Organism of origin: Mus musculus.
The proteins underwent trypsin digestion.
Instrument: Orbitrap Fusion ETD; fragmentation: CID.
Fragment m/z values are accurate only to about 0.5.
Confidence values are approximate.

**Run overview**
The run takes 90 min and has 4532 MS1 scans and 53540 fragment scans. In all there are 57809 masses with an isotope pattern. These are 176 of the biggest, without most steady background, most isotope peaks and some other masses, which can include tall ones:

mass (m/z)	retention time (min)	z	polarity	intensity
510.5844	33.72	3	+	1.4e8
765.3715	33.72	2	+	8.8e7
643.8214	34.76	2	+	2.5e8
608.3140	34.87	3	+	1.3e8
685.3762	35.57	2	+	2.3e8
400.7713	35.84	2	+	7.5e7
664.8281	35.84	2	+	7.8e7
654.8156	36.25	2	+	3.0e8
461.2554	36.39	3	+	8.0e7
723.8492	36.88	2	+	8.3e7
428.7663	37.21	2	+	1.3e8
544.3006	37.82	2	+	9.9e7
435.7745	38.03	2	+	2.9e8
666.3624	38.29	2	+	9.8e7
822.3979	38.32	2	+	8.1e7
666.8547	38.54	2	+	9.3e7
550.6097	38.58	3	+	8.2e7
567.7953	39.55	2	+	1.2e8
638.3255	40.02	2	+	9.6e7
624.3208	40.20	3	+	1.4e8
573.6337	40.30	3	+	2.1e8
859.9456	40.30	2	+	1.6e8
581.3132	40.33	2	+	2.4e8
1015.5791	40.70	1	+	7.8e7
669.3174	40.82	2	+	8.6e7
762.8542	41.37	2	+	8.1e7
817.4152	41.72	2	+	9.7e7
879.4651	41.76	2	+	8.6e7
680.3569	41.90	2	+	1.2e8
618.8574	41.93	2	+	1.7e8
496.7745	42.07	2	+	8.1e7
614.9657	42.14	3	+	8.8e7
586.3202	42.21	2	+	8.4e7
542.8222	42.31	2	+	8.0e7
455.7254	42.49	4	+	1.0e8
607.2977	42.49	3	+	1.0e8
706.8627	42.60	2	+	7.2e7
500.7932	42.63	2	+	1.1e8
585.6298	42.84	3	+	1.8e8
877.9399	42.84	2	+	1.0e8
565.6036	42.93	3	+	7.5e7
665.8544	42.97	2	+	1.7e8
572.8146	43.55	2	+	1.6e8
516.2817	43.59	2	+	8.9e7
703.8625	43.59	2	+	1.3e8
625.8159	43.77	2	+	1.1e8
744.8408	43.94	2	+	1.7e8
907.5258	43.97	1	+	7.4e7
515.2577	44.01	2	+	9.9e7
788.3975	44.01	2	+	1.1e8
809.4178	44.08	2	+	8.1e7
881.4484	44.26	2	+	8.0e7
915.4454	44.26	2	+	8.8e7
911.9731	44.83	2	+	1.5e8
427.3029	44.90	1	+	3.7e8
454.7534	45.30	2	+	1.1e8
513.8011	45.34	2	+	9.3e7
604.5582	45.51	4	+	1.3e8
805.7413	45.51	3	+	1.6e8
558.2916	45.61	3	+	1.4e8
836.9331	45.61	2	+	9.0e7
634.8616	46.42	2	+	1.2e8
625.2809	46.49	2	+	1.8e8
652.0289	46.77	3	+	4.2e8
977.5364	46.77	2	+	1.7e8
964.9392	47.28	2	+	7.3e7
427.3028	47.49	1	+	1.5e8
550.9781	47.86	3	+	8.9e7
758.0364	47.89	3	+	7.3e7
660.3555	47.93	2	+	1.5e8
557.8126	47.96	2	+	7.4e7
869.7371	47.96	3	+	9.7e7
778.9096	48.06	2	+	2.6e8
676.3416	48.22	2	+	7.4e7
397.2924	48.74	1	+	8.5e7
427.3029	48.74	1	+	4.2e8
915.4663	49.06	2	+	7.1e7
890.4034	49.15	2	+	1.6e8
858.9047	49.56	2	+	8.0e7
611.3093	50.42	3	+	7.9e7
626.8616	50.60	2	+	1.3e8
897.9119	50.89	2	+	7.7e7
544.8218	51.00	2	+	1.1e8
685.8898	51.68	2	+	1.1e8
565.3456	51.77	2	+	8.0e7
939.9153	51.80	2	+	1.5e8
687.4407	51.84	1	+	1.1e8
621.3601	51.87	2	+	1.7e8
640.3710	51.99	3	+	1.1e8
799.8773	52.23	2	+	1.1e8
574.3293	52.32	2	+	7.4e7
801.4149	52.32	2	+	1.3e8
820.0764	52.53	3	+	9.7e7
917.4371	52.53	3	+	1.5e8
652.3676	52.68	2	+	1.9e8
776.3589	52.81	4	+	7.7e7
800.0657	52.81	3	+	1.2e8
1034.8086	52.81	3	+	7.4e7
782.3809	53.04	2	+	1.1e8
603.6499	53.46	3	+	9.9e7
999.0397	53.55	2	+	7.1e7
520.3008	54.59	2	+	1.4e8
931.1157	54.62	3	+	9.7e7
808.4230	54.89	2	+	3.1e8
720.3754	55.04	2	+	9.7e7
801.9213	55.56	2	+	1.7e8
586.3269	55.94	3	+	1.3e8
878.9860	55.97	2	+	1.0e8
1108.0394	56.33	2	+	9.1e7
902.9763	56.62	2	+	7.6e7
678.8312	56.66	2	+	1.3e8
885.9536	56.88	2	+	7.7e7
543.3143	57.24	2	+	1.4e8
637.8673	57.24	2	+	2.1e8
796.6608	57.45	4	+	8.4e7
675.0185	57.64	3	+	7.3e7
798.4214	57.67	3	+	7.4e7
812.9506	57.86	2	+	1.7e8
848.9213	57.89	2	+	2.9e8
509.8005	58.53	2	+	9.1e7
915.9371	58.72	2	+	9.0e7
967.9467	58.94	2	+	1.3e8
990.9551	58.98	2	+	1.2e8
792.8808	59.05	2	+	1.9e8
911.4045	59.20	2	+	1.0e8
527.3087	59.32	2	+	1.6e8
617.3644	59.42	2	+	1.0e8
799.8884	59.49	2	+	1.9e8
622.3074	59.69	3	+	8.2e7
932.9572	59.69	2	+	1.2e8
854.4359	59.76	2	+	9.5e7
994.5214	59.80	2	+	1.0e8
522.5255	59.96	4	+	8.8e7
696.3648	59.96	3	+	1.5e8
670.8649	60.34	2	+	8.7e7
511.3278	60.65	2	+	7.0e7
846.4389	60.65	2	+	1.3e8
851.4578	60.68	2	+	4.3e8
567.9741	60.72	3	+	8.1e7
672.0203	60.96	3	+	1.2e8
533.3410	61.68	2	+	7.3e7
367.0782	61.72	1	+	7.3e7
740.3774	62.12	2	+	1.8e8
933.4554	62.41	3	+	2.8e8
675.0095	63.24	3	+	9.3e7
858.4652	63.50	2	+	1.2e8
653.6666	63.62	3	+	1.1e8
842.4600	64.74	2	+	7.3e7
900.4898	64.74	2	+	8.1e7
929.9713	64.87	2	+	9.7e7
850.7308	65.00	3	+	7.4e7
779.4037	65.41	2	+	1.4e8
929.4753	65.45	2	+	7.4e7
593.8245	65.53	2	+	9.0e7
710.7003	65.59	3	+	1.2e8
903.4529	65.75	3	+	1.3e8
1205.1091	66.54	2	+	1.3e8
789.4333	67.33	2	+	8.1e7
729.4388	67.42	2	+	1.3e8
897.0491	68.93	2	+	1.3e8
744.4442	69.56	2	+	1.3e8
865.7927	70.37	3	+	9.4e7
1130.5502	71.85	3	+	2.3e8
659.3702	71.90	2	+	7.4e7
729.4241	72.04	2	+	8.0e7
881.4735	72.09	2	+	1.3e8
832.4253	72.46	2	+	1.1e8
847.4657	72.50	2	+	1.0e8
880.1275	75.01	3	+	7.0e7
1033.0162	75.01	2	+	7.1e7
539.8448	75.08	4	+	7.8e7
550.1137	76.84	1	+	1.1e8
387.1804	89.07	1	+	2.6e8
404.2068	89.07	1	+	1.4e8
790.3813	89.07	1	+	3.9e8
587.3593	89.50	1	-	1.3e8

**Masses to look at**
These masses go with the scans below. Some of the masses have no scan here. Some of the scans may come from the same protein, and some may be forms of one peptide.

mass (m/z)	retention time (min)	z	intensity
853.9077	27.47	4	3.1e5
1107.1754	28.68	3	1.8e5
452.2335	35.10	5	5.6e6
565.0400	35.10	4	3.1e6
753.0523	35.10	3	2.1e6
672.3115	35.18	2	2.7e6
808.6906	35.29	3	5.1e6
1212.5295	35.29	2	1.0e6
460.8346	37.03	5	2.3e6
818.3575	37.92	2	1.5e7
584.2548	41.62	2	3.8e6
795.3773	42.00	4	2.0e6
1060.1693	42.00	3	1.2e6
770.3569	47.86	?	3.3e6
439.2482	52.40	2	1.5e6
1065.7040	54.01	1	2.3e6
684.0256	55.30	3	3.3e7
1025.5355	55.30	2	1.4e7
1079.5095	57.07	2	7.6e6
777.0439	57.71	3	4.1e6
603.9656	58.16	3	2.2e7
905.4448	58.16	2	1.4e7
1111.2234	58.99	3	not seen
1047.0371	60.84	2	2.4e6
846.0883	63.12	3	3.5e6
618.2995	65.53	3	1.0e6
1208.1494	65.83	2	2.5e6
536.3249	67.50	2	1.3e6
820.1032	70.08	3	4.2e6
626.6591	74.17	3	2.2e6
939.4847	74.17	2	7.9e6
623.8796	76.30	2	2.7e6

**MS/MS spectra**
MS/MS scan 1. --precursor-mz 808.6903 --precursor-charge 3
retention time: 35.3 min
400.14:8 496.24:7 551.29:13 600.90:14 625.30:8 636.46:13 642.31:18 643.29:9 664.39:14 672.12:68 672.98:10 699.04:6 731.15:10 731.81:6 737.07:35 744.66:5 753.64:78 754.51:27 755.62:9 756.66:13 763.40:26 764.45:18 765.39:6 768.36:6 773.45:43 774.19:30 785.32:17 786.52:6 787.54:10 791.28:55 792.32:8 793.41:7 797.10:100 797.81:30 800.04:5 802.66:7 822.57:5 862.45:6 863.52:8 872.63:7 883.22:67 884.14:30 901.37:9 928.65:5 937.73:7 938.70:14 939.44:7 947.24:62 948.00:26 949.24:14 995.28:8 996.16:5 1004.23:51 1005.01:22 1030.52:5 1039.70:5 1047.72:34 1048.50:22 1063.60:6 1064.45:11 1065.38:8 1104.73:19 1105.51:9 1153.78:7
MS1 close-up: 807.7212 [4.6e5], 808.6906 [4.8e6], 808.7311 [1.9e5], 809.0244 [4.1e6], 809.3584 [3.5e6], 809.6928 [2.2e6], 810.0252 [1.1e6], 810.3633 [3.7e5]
Top candidate: ESNSNQC[Carbamidomethyl]VYAAHNSVVIDEC[Carbamidomethyl]K
Conf.: very high, 99%
Fragment ions: 400.14 (b4-H2O+), 551.29 (y4+), 600.90 (y10++), 636.46 (y11++), 642.31 (b6-H2O+), 643.29 (b6-H2O+ isotope), 664.39 (y5+), 672.12 (y12++), 737.07 (y19+++), 753.64 (y13++), 763.40 (y6+), 862.45 (y7+), 883.22 (y15++), 901.37 (b8-H2O+), 947.24 (y16++), 995.28 (b18++ or y17-H2O++), 1004.23 (y17++), 1047.72 (y18++), 1063.60 (y9+), 1064.45 (b9-H2O+), 1065.38 (b9-H2O+ isotope), 1104.73 (y19++)

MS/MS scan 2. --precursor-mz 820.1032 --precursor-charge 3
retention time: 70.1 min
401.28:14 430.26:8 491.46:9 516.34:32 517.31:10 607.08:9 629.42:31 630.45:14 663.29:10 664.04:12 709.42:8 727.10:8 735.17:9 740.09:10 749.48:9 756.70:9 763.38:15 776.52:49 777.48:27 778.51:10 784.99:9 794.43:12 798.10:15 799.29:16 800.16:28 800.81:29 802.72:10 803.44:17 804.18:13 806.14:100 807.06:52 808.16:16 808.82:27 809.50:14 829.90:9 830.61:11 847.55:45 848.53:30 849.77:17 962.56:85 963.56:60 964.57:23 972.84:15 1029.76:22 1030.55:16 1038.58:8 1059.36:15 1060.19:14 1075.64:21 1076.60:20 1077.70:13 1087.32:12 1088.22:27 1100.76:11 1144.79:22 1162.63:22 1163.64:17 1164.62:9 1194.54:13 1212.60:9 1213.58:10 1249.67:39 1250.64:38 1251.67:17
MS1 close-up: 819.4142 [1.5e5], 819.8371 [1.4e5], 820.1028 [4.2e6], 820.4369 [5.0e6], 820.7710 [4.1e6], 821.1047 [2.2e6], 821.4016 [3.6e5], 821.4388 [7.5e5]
Top candidate: [Carbamyl]-QLGPGKKNDEVSSLDAFLDLIR
Conf.: moderate, 75%
Fragment ions: 401.28 (y3+), 491.46 (b9++), 516.34 (y4+), 517.31 (y4+ isotope), 629.42 (y5+), 630.45 (y5+ isotope), 776.52 (y6+), 777.48 (y6+ isotope), 806.14 (b15++), 847.55 (y7+), 962.56 (y8+), 963.56 (y8+ isotope), 1029.76 (b19++), 1059.36 (y19++), 1075.64 (y9+), 1162.63 (y10+), 1163.64 (y10+ isotope), 1249.67 (y11+), 1250.64 (y11+ isotope)

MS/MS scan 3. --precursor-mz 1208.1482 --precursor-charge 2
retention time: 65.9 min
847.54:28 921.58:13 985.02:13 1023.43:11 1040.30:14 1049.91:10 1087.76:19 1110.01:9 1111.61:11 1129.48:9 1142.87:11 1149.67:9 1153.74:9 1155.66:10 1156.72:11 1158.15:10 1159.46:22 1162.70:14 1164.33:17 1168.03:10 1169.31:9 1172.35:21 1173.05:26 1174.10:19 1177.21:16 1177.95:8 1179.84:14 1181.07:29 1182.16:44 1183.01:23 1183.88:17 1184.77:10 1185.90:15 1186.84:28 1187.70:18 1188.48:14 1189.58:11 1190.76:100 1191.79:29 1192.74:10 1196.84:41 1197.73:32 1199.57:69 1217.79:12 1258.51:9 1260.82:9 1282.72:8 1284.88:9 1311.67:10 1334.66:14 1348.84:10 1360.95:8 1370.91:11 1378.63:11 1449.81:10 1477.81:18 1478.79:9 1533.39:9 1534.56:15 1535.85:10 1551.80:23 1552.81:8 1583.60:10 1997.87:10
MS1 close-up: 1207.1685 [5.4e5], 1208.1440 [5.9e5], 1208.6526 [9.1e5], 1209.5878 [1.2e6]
Top candidate: QLGPGKKNDEVSSLDAFLDLIR
Conf.: low, 60%
Fragment ions: 847.54 (y7+), 921.58 (b9-NH3+), 1087.76 (y20++), 1149.67 (b11-NH3+), 1162.70 (y10+), 1199.57 (p-H2O++), 1348.84 (y12+), 1477.81 (y13+), 1478.79 (y13+ isotope), 1551.80 (b15-NH3+), 1552.81 (b15-NH3+ isotope)

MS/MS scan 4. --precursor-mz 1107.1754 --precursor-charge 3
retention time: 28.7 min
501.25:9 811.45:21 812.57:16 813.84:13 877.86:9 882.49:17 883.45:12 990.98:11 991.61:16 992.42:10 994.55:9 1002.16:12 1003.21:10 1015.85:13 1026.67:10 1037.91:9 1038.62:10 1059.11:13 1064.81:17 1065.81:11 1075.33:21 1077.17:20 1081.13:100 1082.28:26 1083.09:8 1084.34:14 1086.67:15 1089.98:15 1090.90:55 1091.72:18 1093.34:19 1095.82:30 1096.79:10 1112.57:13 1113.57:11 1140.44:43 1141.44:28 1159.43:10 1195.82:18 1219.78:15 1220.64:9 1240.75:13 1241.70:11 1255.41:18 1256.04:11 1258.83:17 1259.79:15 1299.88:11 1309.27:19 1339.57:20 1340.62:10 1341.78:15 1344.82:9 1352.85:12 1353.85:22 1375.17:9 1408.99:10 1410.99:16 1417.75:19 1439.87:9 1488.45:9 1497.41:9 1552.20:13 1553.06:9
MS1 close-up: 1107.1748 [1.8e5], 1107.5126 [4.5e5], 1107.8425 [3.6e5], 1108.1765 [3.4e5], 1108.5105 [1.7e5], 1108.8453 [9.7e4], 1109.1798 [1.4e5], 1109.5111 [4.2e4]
Top candidate: AGEASAESTGAADGAAPEEGEAKKTEAPAAAGPEAK and a sodium ion in place of a proton (+21.982 Da), position not fixed by the fragments
Conf.: low, 40%
Fragment ions: 501.25 (y5+), 811.45 (y9+), 877.86 (y18++), 882.49 (y10+), 883.45 (y10+ isotope), 990.98 (y20++), 994.55 (y11-NH3+), 1026.67 (y21++), 1064.81 (y34+++), 1090.90 (y23++), 1112.57 (y12+), 1113.57 (y12+ isotope), 1140.44 (b13+), 1141.44 (b13+ isotope), 1159.43 (y24++), 1219.78 (b26++), 1240.75 (y13+), 1241.70 (y13+ isotope), 1255.41 (b27++), 1258.83 (y27++), 1309.27 (y28++), 1339.57 (b16+), 1340.62 (b16+ isotope), 1352.85 (y29++), 1439.87 (y15+)

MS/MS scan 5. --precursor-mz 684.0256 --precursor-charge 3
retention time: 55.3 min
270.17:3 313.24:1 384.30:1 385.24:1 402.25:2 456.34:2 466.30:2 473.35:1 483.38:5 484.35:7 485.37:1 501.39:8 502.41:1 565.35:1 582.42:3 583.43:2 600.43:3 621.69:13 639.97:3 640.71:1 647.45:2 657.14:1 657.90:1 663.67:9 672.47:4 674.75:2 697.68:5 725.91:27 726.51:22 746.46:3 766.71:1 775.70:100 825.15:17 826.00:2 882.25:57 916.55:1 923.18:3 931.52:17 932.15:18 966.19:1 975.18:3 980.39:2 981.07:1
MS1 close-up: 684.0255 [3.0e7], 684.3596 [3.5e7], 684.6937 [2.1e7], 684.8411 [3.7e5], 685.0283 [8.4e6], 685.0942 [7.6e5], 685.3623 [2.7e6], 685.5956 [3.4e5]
Top candidate: TSVNVVGDSFGAGIVYHLSK
Conf.: very high, 99%
Fragment ions: 270.17 (b3-H2O+), 483.38 (b5-H2O+), 501.39 (b5+), 502.41 (b5+ isotope), 582.42 (b6-H2O+), 600.43 (b6+), 621.69 (y18+++), 639.97 (y12++), 697.68 (y13++), 725.91 (y14++), 746.46 (y6+), 775.70 (y15++), 825.15 (y16++), 882.25 (y17++), 931.52 (y18++), 975.18 (y19++)

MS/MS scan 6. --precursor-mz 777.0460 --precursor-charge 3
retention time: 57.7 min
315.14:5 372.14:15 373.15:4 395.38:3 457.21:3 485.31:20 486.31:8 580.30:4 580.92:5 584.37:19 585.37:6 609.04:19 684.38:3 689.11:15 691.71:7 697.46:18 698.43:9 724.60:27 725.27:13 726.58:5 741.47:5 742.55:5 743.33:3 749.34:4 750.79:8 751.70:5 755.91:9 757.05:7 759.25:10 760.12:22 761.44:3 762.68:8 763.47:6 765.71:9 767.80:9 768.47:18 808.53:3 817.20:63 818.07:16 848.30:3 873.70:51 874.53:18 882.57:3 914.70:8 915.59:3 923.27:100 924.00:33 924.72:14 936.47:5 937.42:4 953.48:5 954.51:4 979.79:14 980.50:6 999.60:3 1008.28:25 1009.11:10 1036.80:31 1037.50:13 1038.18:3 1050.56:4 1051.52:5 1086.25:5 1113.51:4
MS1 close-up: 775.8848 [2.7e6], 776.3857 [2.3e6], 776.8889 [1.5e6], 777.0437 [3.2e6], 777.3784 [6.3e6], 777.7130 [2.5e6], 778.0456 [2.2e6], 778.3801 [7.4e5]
Top candidate: [Carbamyl]-DVGGIVLANAC[Carbamidomethyl]GPC[Carbamidomethyl]IGQWDRK
Conf.: high, 90%
Fragment ions: 315.14 (b3+), 372.14 (b4+), 373.15 (b4+ isotope), 395.38 (y6++), 485.31 (b5+), 486.31 (b5+ isotope), 580.30 (y9++), 584.37 (b6+), 585.37 (b6+ isotope), 609.04 (y10++), 689.11 (y11++), 697.46 (b7+), 698.43 (b7+ isotope), 724.60 (y12++ or y20+++), 768.47 (b8+), 817.20 (y14++), 873.70 (y15++), 882.57 (b9+), 923.27 (y16++), 953.48 (b10+), 954.51 (b10+ isotope), 979.79 (y17++), 1008.28 (y18++), 1036.80 (y19++), 1086.25 (y20++), 1113.51 (b11+)

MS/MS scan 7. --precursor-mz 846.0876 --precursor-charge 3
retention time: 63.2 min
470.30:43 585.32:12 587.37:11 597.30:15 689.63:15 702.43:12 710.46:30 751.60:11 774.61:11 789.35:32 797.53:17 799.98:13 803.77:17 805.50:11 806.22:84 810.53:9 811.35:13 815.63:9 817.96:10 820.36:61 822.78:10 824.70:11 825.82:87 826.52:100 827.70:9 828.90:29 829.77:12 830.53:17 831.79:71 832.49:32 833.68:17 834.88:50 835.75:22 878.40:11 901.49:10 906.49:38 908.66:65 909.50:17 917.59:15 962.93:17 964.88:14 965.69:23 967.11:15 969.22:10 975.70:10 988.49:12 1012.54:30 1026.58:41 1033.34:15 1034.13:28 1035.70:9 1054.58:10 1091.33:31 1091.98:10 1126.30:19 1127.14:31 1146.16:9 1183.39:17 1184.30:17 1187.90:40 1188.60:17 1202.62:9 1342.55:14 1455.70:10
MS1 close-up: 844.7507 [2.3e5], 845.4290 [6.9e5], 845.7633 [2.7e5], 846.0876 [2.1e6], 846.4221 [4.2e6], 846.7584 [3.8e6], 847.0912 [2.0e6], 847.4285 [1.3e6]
Top candidate: [Carbamyl]-QLADHLGFEFFEASAKDNINVK
Conf.: moderate, 70%
Fragment ions: 587.37 (y5+), 689.63 (y18+++), 702.43 (y6+), 751.60 (y20+++), 789.35 (y21+++), 797.53 (y14-H2O++ or b21+++), 806.22 (y14++), 830.53 (y7+), 901.49 (y8+), 908.66 (y16++), 964.88 (y17++), 975.70 (b17++), 988.49 (y9+), 1054.58 (b9+), 1091.33 (y19++), 1146.16 (b20++), 1183.39 (y21++), 1188.60 (y11+)

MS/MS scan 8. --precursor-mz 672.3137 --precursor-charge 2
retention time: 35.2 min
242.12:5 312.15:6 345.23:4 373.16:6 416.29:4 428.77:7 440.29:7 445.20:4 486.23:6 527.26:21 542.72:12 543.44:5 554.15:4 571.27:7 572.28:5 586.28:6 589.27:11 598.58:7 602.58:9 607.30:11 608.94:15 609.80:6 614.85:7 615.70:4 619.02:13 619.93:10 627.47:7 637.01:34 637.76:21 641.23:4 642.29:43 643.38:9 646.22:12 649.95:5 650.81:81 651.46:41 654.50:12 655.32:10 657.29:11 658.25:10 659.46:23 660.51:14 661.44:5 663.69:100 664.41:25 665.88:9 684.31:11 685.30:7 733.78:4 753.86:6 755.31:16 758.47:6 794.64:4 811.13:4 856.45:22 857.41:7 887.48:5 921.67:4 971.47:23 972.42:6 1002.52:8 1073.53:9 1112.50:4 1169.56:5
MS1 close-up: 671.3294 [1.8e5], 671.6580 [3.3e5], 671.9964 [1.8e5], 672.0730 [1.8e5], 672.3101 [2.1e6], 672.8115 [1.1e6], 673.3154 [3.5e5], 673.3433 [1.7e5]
Top candidate: [Carbamyl]-SELDTIDSQHR
Conf.: high, 90%
Fragment ions: 242.12 (b2-H2O+), 312.15 (y2+), 345.23 (a3+), 373.16 (b3+), 428.77 (y7++), 440.29 (y3+), 486.23 (y8++), 527.26 (y4+), 542.72 (y9++), 571.27 (b5-H2O+), 589.27 (b5+), 607.30 (y10++), 642.29 (y5+), 643.38 (y5+ isotope), 663.69 (p-H2O++), 684.31 (b6-H2O+), 755.31 (y6+), 856.45 (y7+), 857.41 (y7+ isotope), 971.47 (y8+), 972.42 (y8+ isotope), 1169.56 (b10+)

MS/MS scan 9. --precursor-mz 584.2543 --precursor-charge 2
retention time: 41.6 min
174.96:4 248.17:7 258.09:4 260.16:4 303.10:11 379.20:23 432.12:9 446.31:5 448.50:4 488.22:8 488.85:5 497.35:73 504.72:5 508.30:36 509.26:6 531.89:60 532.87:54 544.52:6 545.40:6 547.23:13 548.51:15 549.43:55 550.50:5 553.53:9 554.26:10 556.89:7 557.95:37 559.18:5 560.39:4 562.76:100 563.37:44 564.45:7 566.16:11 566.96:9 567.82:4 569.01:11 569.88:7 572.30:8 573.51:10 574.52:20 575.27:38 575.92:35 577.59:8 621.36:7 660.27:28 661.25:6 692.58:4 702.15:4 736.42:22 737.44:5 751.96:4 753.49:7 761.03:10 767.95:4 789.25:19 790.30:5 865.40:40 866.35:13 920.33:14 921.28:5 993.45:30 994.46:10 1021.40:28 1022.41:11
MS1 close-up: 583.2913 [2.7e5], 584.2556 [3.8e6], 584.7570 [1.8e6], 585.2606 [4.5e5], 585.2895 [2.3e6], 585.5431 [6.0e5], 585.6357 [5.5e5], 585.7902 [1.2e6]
Top candidate: [Carbamyl]-MQEDIEMTK
Conf.: high, 90%
Fragment ions: 174.96 (b1+), 248.17 (y2+), 303.10 (b2+), 379.20 (y3+), 432.12 (b3+), 488.22 (y8-H2O++), 497.35 (y8++), 508.30 (y4+), 509.26 (y4+ isotope), 547.23 (b4+), 575.27 (p-H2O++), 621.36 (y5+), 660.27 (b5+), 661.25 (b5+ isotope), 736.42 (y6+), 737.44 (y6+ isotope), 789.25 (b6+), 790.30 (b6+ isotope), 865.40 (y7+), 866.35 (y7+ isotope), 920.33 (b7+), 921.28 (b7+ isotope), 993.45 (y8+), 994.46 (y8+ isotope), 1021.40 (b8+), 1022.41 (b8+ isotope)

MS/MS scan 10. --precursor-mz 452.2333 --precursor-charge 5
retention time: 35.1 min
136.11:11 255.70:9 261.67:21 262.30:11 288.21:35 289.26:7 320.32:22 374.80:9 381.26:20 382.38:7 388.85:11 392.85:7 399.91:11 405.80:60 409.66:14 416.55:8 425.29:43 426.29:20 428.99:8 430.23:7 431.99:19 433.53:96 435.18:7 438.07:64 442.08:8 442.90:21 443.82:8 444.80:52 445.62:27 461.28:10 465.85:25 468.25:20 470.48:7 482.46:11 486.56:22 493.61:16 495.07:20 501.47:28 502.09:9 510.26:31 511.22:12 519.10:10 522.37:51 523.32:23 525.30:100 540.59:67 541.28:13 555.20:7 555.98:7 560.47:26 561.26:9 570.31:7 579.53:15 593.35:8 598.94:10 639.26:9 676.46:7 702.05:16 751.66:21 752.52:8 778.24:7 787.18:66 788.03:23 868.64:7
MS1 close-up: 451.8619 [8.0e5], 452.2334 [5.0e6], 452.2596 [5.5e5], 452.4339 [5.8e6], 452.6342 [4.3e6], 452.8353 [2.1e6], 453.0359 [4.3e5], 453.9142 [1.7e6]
Top candidate: SRHEEHERPPFVAYPHLR
Conf.: very high, 99%
Fragment ions: 136.11 (imm Y), 255.70 (b4++), 261.67 (y4++), 288.21 (y2+), 320.32 (b5++), 381.26 (b3+), 382.38 (b3+ isotope), 388.85 (b6++), 399.91 (y10+++), 425.29 (y3+), 502.09 (y8++), 510.26 (b4+), 511.22 (b4+ isotope), 522.37 (y4+), 523.32 (y4+ isotope), 525.30 (b13+++), 540.59 (y13+++), 598.94 (y10++), 639.26 (b5+), 702.05 (b11++), 751.66 (b12++), 787.18 (b13++), 868.64 (b14++)

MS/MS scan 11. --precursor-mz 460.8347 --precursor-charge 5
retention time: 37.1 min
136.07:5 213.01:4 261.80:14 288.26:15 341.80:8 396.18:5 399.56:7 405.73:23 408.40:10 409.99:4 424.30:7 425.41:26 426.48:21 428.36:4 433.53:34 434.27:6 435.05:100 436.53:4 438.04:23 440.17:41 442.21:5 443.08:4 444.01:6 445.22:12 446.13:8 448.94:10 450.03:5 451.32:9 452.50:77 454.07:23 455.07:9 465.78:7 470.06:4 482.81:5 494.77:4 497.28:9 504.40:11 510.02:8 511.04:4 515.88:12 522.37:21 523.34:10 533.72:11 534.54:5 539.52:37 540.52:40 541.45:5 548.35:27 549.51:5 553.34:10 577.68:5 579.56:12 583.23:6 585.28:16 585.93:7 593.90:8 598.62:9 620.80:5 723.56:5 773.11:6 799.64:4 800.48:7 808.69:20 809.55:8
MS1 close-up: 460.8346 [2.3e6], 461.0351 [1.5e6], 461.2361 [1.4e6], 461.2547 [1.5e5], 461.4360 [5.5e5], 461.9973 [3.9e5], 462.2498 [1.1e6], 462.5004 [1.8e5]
Compared with scan 10, this peptide measures about 43.01 Da heavier. Recurring here: that scan's y2+, y3+, y4+, y4++ and y13+++. Moved by the same mass, divided by the ion's charge: that scan's b3+ to 424.30, b4+ to 553.34, b5++ to 341.80, b11++ to 723.56, b12++ to 773.11.
Top candidate: [Carbamyl]-SRHEEHERPPFVAYPHLR
Conf.: moderate, 65%
Fragment ions: 136.07 (imm Y), 261.80 (y4++), 288.26 (y2+), 341.80 (b5++), 396.18 (a3+), 424.30 (b3+), 425.41 (y3+), 433.53 (b10+++), 504.40 (y4-H2O+), 515.88 (b12+++), 522.37 (y4+), 523.34 (y4+ isotope), 539.52 (b13+++), 540.52 (y13+++), 553.34 (b4+), 723.56 (b11++), 773.11 (b12++), 808.69 (b13++)

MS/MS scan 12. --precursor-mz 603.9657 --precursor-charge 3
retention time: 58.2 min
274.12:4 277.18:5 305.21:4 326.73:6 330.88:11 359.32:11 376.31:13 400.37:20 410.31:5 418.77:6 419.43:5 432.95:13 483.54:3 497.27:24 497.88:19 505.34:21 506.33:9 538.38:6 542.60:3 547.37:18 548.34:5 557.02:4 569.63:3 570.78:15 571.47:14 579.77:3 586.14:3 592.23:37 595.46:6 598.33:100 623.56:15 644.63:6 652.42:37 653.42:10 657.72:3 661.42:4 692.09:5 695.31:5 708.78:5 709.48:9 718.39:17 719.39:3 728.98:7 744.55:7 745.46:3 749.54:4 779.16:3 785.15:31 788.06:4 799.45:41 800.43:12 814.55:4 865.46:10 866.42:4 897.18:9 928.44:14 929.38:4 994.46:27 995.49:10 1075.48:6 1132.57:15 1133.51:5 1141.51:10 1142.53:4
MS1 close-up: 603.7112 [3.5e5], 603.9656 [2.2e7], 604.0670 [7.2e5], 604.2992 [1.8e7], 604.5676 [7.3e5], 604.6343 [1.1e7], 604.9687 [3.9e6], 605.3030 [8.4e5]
Top candidate: QLADHLGFEFFEASAK
Conf.: very high, 99%
Fragment ions: 305.21 (y3+), 326.73 (y6++), 359.32 (y4-NH3+ or b7-H2O++), 376.31 (y4+), 400.37 (y7++ or a4+), 410.31 (b4-H2O+), 432.95 (b8-H2O++), 497.27 (b9-H2O++), 505.34 (y5+), 538.38 (y9++), 547.37 (b5-H2O+), 570.78 (b10-H2O++), 579.77 (b10++), 598.33 (p-H2O+++), 623.56 (y11++), 652.42 (y6+), 661.42 (b6-NH3+), 692.09 (y12++), 749.54 (y13++), 785.15 (y14++), 799.45 (y7+), 800.43 (y7+ isotope), 865.46 (b8-NH3+), 866.42 (b8-NH3+ isotope), 928.44 (y8+), 929.38 (y8+ isotope), 1075.48 (y9+), 1132.57 (y10+), 1133.51 (y10+ isotope)

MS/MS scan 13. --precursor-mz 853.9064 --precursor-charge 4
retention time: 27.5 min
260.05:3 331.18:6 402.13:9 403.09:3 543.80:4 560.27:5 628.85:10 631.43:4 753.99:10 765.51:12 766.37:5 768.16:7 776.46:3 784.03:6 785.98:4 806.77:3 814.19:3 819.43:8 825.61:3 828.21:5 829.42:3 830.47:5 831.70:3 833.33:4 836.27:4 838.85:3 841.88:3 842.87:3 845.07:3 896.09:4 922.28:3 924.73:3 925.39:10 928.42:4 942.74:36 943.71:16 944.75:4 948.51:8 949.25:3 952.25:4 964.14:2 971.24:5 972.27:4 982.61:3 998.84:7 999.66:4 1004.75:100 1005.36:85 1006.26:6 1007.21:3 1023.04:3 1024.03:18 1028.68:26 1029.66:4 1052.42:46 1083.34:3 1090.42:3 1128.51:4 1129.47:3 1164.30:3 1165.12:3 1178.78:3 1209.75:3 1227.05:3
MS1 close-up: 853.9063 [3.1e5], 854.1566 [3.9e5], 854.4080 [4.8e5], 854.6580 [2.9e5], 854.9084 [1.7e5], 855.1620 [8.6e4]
Top candidate: [Carbamidomethyl]-SDAAPAASDSKPSSAEPAPSSKETPAASEAPSSAAK
Conf.: moderate, 80%
Could also be: SD[Carbamidomethyl]AAPAASDSKPSSAEPAPSSKETPAASEAPSSAAK (very low, 5%)
Fragment ions, taking the likeliest candidate: 260.05 (b2+), 331.18 (b3+), 402.13 (b4+), 403.09 (b4+ isotope), 560.27 (y6+), 628.85 (y20+++), 631.43 (y7+), 765.51 (b16++), 942.74 (y20++), 1004.75 (y32+++)

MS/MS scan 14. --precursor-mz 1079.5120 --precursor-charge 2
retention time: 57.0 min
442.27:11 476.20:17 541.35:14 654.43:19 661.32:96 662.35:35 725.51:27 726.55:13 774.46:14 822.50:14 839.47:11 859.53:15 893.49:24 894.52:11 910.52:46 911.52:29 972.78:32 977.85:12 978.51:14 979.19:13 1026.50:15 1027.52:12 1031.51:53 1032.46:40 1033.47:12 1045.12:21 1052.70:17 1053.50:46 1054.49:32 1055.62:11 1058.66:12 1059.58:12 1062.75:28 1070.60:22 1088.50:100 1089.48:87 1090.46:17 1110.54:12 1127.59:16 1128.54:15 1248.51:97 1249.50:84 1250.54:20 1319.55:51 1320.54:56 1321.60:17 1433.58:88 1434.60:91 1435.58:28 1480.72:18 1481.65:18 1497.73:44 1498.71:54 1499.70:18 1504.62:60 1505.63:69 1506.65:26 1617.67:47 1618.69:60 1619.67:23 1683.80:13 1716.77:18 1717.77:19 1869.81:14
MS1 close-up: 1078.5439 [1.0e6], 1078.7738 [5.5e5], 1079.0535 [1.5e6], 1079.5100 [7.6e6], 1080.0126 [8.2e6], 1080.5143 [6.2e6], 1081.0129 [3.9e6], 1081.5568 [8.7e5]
Top candidate: DVGGIVLANAC[Carbamidomethyl]GPC[Carbamidomethyl]IGQWDR
Conf.: very high, 99%
Fragment ions: 442.27 (b5+), 476.20 (y3+), 541.35 (b6+), 654.43 (b7+), 661.32 (y5+), 662.35 (y5+ isotope), 725.51 (b8+), 726.55 (b8+ isotope), 774.46 (y6+), 822.50 (b9-NH3+), 839.47 (b9+), 893.49 (b10-NH3+), 894.52 (b10-NH3+ isotope), 910.52 (b10+), 911.52 (b10+ isotope), 972.78 (y18++), 1031.51 (y8+), 1032.46 (y8+ isotope), 1053.50 (b11-NH3+), 1054.49 (b11-NH3+ isotope), 1088.50 (y9+), 1089.48 (y9+ isotope), 1110.54 (b12-NH3+), 1127.59 (b12+), 1248.51 (y10+), 1249.50 (y10+ isotope), 1319.55 (y11+), 1433.58 (y12+), 1434.60 (y12+ isotope), 1480.72 (b15-NH3+), 1481.65 (b15-NH3+ isotope), 1497.73 (b15+), 1504.62 (y13+), 1505.63 (y13+ isotope), 1617.67 (y14+), 1716.77 (y15+), 1717.77 (y15+ isotope), 1869.81 (y17-NH3+)

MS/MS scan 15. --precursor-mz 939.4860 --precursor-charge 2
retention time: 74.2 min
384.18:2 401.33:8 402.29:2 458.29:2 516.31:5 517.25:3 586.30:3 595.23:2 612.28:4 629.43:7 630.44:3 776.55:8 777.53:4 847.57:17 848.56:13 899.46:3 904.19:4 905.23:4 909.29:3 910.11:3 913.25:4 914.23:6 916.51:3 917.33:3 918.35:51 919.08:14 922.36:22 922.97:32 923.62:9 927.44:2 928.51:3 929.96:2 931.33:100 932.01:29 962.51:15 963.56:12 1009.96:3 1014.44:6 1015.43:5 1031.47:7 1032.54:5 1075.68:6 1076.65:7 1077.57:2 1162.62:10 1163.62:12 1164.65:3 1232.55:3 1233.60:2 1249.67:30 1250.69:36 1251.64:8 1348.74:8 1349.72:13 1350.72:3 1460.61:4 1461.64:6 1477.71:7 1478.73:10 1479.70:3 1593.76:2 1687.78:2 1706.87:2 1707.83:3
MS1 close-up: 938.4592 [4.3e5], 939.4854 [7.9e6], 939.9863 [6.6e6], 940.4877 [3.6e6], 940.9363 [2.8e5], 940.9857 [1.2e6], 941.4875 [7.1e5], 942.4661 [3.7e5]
Top candidate: [Carbamyl]-KNDEVSSLDAFLDLIR
Conf.: high, 85%
Fragment ions: 384.18 (b3-NH3+), 401.33 (y3+), 402.29 (y3+ isotope), 516.31 (y4+), 612.28 (b5-NH3+), 629.43 (y5+), 630.44 (y5+ isotope), 776.55 (y6+), 777.53 (y6+ isotope), 847.57 (y7+), 899.46 (b8-NH3+), 916.51 (b8+), 931.33 (p-NH3++), 962.51 (y8+), 1014.44 (b9-NH3+), 1015.43 (b9-NH3+ isotope), 1031.47 (b9+), 1032.54 (b9+ isotope), 1075.68 (y9+), 1162.62 (y10+), 1232.55 (b11-NH3+), 1233.60 (b11-NH3+ isotope), 1249.67 (y11+), 1348.74 (y12+), 1460.61 (b13-NH3+), 1477.71 (b13+), 1706.87 (y15+)

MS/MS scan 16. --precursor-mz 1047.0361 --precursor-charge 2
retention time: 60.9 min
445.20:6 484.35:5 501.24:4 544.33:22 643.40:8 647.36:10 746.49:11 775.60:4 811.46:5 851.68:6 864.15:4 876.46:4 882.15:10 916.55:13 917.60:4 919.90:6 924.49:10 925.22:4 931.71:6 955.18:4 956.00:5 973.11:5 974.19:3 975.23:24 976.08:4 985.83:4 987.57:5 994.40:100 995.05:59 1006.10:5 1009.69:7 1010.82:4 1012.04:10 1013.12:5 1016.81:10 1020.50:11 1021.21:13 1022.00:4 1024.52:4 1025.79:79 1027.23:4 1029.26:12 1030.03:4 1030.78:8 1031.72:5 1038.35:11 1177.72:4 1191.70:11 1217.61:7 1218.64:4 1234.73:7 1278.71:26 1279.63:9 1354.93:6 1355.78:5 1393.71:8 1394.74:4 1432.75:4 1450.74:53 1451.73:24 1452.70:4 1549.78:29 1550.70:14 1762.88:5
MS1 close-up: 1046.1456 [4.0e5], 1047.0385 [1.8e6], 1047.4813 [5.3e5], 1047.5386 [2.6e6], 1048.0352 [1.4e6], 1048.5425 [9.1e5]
Compared with scan 5, this peptide measures about 43.00 Da heavier. Recurring here: scan 5's y6+, y15++, y17++, y18++ and y19++. Shifted by that mass: that scan's b5+ to 544.33, b6+ to 643.40.
Top candidate: [Carbamyl]-TSVNVVGDSFGAGIVYHLSK
Conf.: high, 85%
Fragment ions: 445.20 (b4+), 484.35 (y4+), 544.33 (b5+), 643.40 (b6+), 647.36 (y5+), 746.49 (y6+), 775.60 (y15++), 882.15 (y17++), 916.55 (y8+), 917.60 (y8+ isotope), 931.71 (y18++), 975.23 (y19++), 987.57 (y9+), 1038.35 (p-H2O++), 1191.70 (y11+), 1217.61 (b13-NH3+), 1218.64 (b13-NH3+ isotope), 1234.73 (b13+), 1278.71 (y12+), 1279.63 (y12+ isotope), 1393.71 (y13+), 1394.74 (y13+ isotope), 1432.75 (y14-H2O+), 1450.74 (y14+), 1451.73 (y14+ isotope), 1549.78 (y15+), 1550.70 (y15+ isotope), 1762.88 (y17+)

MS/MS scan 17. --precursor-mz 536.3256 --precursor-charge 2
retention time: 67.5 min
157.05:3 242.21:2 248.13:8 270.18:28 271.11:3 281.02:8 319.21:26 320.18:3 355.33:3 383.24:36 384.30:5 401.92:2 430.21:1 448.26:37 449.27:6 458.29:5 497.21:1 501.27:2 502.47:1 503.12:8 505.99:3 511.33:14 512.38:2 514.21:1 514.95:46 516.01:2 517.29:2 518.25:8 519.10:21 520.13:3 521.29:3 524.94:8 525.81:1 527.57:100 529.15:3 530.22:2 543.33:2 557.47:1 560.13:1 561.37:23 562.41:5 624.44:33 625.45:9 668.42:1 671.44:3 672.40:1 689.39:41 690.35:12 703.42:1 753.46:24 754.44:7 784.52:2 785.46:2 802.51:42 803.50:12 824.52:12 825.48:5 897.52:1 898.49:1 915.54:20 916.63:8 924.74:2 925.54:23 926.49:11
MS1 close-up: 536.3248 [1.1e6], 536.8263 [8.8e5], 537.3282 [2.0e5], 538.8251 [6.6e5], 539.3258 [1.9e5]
Top candidate: [Carbamyl]-LLLQLEATK
Conf.: high, 90%
Fragment ions: 157.05 (b1+), 242.21 (a2+), 248.13 (y2+), 270.18 (b2+), 319.21 (y3+), 355.33 (a3+), 383.24 (b3+), 384.30 (b3+ isotope), 401.92 (y7++), 448.26 (y4+), 449.27 (y4+ isotope), 458.29 (y8++), 511.33 (b4+), 512.38 (b4+ isotope), 527.57 (p-H2O++), 561.37 (y5+), 562.41 (y5+ isotope), 624.44 (b5+), 625.45 (b5+ isotope), 671.44 (y6-H2O+), 689.39 (y6+), 690.35 (y6+ isotope), 753.46 (b6+), 754.44 (b6+ isotope), 802.51 (y7+), 803.50 (y7+ isotope), 824.52 (b7+), 825.48 (b7+ isotope), 915.54 (y8+), 916.63 (y8+ isotope), 925.54 (b8+), 926.49 (b8+ isotope)

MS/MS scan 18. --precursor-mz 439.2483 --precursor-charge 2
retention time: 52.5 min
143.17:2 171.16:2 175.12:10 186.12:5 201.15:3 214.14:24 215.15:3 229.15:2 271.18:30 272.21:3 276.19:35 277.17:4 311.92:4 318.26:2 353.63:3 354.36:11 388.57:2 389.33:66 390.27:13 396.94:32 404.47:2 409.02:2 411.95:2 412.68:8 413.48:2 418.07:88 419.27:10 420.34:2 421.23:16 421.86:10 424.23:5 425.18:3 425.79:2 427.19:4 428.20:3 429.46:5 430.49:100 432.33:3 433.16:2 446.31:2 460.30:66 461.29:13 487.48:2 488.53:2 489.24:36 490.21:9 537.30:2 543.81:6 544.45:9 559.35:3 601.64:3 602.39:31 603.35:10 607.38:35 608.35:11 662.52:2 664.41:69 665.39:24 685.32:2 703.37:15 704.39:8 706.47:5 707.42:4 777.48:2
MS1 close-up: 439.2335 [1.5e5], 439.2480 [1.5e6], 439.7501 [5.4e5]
Top candidate: [Carbamyl]-GIGFAITR
Conf.: high, 90%
Fragment ions: 175.12 (y1+), 186.12 (a2+), 214.14 (b2+), 271.18 (b3+), 276.19 (y2+), 389.33 (y3+), 390.27 (y3+ isotope), 430.49 (p-H2O++), 460.30 (y4+), 461.29 (y4+ isotope), 489.24 (b5+), 490.21 (b5+ isotope), 602.39 (b6+), 603.35 (b6+ isotope), 607.38 (y5+), 608.35 (y5+ isotope), 664.41 (y6+), 665.39 (y6+ isotope), 703.37 (b7+), 704.39 (b7+ isotope)

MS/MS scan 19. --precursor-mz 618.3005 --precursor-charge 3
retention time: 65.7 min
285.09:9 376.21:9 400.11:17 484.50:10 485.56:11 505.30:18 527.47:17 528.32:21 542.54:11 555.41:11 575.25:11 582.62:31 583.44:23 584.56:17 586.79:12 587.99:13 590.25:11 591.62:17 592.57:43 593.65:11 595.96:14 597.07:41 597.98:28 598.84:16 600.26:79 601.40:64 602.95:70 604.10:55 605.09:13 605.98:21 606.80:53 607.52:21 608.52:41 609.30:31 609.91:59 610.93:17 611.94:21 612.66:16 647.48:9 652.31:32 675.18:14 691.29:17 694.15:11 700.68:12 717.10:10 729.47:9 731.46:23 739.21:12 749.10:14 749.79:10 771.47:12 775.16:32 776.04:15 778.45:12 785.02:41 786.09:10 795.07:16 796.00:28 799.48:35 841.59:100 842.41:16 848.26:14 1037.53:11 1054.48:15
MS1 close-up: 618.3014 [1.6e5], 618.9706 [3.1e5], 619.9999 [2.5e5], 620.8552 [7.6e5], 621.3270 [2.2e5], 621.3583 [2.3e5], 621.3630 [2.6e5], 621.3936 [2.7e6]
Compared with scan 12, the neutral mass is about 43.00 Da heavier. Recurring here: that scan's y4+, y5+, y6+, y7+, y13++ and y14++.
Top candidate: [Carbamyl]-QLADHLGFEFFEASAK
Conf.: high, 90%
Fragment ions: 285.09 (b2+), 376.21 (y4+), 505.30 (y5+), 590.25 (b5-H2O+), 592.57 (b10-H2O++), 608.52 (b5+), 612.66 (p-H2O+++), 652.31 (y6+), 675.18 (b11++), 749.79 (y13++), 775.16 (b13++), 778.45 (b7+), 785.02 (y14++), 799.48 (y7+), 841.59 (y15++), 1054.48 (b9+)

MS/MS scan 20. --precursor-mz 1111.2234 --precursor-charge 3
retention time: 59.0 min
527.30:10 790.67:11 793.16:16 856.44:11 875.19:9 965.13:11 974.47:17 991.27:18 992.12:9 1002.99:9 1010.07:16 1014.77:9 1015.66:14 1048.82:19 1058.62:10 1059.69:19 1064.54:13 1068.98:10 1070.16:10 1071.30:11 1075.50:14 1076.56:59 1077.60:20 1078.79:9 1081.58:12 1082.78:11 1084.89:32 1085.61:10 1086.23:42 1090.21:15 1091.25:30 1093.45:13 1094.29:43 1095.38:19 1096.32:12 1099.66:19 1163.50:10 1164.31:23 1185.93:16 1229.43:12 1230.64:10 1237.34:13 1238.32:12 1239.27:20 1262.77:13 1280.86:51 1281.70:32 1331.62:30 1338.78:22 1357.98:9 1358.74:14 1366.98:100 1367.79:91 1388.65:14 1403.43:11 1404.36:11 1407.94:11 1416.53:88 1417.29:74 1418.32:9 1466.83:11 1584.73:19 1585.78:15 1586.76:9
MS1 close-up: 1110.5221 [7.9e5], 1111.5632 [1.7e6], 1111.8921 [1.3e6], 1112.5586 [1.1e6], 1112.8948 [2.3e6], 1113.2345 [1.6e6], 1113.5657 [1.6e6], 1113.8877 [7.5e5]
Compared with scan 5, this peptide measures about 1281.59 Da heavier. Shifted by that mass, divided by the ion's charge: scan 5's y12++ to 1280.86 (y23++ here), y14++ to 1366.98 (y25++ here), y15++ to 1416.53 (y26++ here), y18+++ to 1048.82 (y29+++ here).
Top candidate: TSVNVVGDSFGAGIVYHLSKSELDTIDSQHR
Conf.: high, 90%
Fragment ions: 527.30 (y4+), 856.44 (y7+), 965.13 (y16++ or b28+++), 1014.77 (y17++), 1015.66 (y28+++), 1048.82 (y29+++), 1071.30 (y18++), 1099.66 (y19++), 1163.50 (y21++ or a13+), 1237.34 (y22++), 1280.86 (y23++), 1366.98 (y25++), 1403.43 (b27++), 1416.53 (y26++)

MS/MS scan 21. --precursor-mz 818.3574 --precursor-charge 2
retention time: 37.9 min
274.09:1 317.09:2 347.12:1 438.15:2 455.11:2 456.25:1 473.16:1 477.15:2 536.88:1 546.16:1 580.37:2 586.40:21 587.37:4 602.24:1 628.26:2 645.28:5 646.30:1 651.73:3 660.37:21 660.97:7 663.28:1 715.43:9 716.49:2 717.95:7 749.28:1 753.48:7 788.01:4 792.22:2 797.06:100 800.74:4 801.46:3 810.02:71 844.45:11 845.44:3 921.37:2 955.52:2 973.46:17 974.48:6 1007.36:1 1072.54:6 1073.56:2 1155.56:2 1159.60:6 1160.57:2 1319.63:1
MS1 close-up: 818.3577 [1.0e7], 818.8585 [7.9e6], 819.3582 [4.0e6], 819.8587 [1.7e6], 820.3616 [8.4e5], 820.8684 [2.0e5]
Top candidate: [Carbamyl]-SADC[Carbamidomethyl]SVEEEPWKR
Conf.: high, 90%
Fragment ions: 317.09 (b3+), 477.15 (b4+), 546.16 (b5-H2O+), 586.40 (y4+), 587.37 (y4+ isotope), 645.28 (b6-H2O+), 646.30 (b6-H2O+ isotope), 660.37 (y10++), 663.28 (b6+), 715.43 (y5+), 716.49 (y5+ isotope), 717.95 (y11++), 753.48 (y12++), 792.22 (b7+), 844.45 (y6+), 845.44 (y6+ isotope), 921.37 (b8+), 955.52 (y7-H2O+), 973.46 (y7+), 974.48 (y7+ isotope), 1072.54 (y8+), 1073.56 (y8+ isotope), 1159.60 (y9+), 1160.57 (y9+ isotope)

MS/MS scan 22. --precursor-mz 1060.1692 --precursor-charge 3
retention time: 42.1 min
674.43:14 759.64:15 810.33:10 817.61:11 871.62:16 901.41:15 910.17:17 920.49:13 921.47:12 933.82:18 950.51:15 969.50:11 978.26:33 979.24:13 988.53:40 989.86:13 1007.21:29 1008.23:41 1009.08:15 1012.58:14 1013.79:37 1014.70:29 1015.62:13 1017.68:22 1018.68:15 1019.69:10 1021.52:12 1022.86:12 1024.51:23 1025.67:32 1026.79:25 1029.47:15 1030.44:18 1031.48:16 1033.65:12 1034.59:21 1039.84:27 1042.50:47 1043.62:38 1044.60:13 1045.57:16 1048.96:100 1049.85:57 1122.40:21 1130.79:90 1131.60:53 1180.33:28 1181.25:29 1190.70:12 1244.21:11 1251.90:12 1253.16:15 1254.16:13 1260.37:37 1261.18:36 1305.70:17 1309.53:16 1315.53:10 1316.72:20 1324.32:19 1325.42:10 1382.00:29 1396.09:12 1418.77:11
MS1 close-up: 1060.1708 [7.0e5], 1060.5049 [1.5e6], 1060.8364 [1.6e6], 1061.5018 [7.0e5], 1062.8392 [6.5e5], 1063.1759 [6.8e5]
Against scan 1, this peptide measures about 754.44 Da heavier. Shifted by that mass, divided by the ion's charge: scan 1's y4+ to 1305.70 (y12+ here), y5+ to 1418.77 (y13+ here), y10++ to 978.26 (y18++ here), y11++ to 1013.79 (y19++ here), y12++ to 1048.96 (y20++ here).
Top candidate: ESNSNQC[Carbamidomethyl]VYAAHNSVVIDEC[Carbamidomethyl]KVTLAANGK
Conf.: very high, 99%
Fragment ions: 674.43 (y7+), 759.64 (y14++), 901.41 (y9+ or b8-H2O+), 978.26 (y18++), 988.53 (y27+++), 1013.79 (y19++), 1048.96 (y20++), 1130.79 (y21++), 1180.33 (y22++), 1190.70 (y11+), 1253.16 (b22++), 1260.37 (y23++), 1305.70 (y12+), 1324.32 (y24++), 1418.77 (y13+)

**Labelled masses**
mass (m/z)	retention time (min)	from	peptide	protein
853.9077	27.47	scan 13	[Carbamidomethyl]-SDAAPAASDSKPSSAEPAPSSKETPAASEAPSSAAK (site uncertain)	Basp1
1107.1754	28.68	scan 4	AGEASAESTGAADGAAPEEGEAKKTEAPAAAGPEAK plus a sodium ion in place of a proton (+21.982 Da), site not determined (only a guess)	Basp1, if the peptide is right
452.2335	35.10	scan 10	SRHEEHERPPFVAYPHLR	Cox6a1
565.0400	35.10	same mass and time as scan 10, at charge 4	SRHEEHERPPFVAYPHLR	Cox6a1
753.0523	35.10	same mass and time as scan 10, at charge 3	SRHEEHERPPFVAYPHLR	Cox6a1
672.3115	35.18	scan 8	[Carbamyl]-SELDTIDSQHR	Slc1a2
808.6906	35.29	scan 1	ESNSNQC[Carbamidomethyl]VYAAHNSVVIDEC[Carbamidomethyl]K	Slc1a2
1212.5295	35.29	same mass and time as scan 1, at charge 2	ESNSNQC[Carbamidomethyl]VYAAHNSVVIDEC[Carbamidomethyl]K	Slc1a2
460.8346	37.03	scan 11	[Carbamyl]-SRHEEHERPPFVAYPHLR (uncertain)	Cox6a1, if the peptide is right
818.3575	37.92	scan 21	[Carbamyl]-SADC[Carbamidomethyl]SVEEEPWKR	Slc1a2
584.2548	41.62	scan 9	[Carbamyl]-MQEDIEMTK	Slc1a2
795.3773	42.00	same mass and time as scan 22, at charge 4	ESNSNQC[Carbamidomethyl]VYAAHNSVVIDEC[Carbamidomethyl]KVTLAANGK	Slc1a2
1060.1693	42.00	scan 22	ESNSNQC[Carbamidomethyl]VYAAHNSVVIDEC[Carbamidomethyl]KVTLAANGK	Slc1a2
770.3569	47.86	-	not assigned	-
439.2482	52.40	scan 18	[Carbamyl]-GIGFAITR	Cbr1 (or a close relative)
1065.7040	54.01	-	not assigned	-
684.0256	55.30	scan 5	TSVNVVGDSFGAGIVYHLSK	Slc1a2
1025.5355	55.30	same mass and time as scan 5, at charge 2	TSVNVVGDSFGAGIVYHLSK	Slc1a2
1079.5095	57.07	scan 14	DVGGIVLANAC[Carbamidomethyl]GPC[Carbamidomethyl]IGQWDR	Aco2
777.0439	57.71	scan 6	[Carbamyl]-DVGGIVLANAC[Carbamidomethyl]GPC[Carbamidomethyl]IGQWDRK	Aco2
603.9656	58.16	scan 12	QLADHLGFEFFEASAK	Rab3a
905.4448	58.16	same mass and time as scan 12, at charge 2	QLADHLGFEFFEASAK	Rab3a
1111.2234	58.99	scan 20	TSVNVVGDSFGAGIVYHLSKSELDTIDSQHR	Slc1a2
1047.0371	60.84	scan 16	[Carbamyl]-TSVNVVGDSFGAGIVYHLSK	Slc1a2
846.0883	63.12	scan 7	[Carbamyl]-QLADHLGFEFFEASAKDNINVK (uncertain)	Rab3a, if the peptide is right
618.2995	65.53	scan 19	[Carbamyl]-QLADHLGFEFFEASAK	Rab3a
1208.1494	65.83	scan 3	QLGPGKKNDEVSSLDAFLDLIR (uncertain)	Slc1a2, if the peptide is right
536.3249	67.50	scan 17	[Carbamyl]-LLLQLEATK	Dctn2
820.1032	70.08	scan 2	[Carbamyl]-QLGPGKKNDEVSSLDAFLDLIR (uncertain)	Slc1a2, if the peptide is right
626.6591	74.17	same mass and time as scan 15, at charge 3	[Carbamyl]-KNDEVSSLDAFLDLIR	Slc1a2
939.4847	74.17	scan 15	[Carbamyl]-KNDEVSSLDAFLDLIR	Slc1a2
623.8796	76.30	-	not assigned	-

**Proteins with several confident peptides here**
- Scans 1, 5, 8, 9, 15, 16, 20, 21 and 22: 8 peptides of Excitatory amino acid transporter 2 (Slc1a2, P43006). These scans cover residues 158-173, 478-517 and 529-570 of its 572 residues. Scans 2 and 3 may belong here too.
- Scans 6 and 14: 2 peptides of Aconitate hydratase, mitochondrial (Aco2, Q99KI0). These scans cover residues 438-458 of its 780 residues.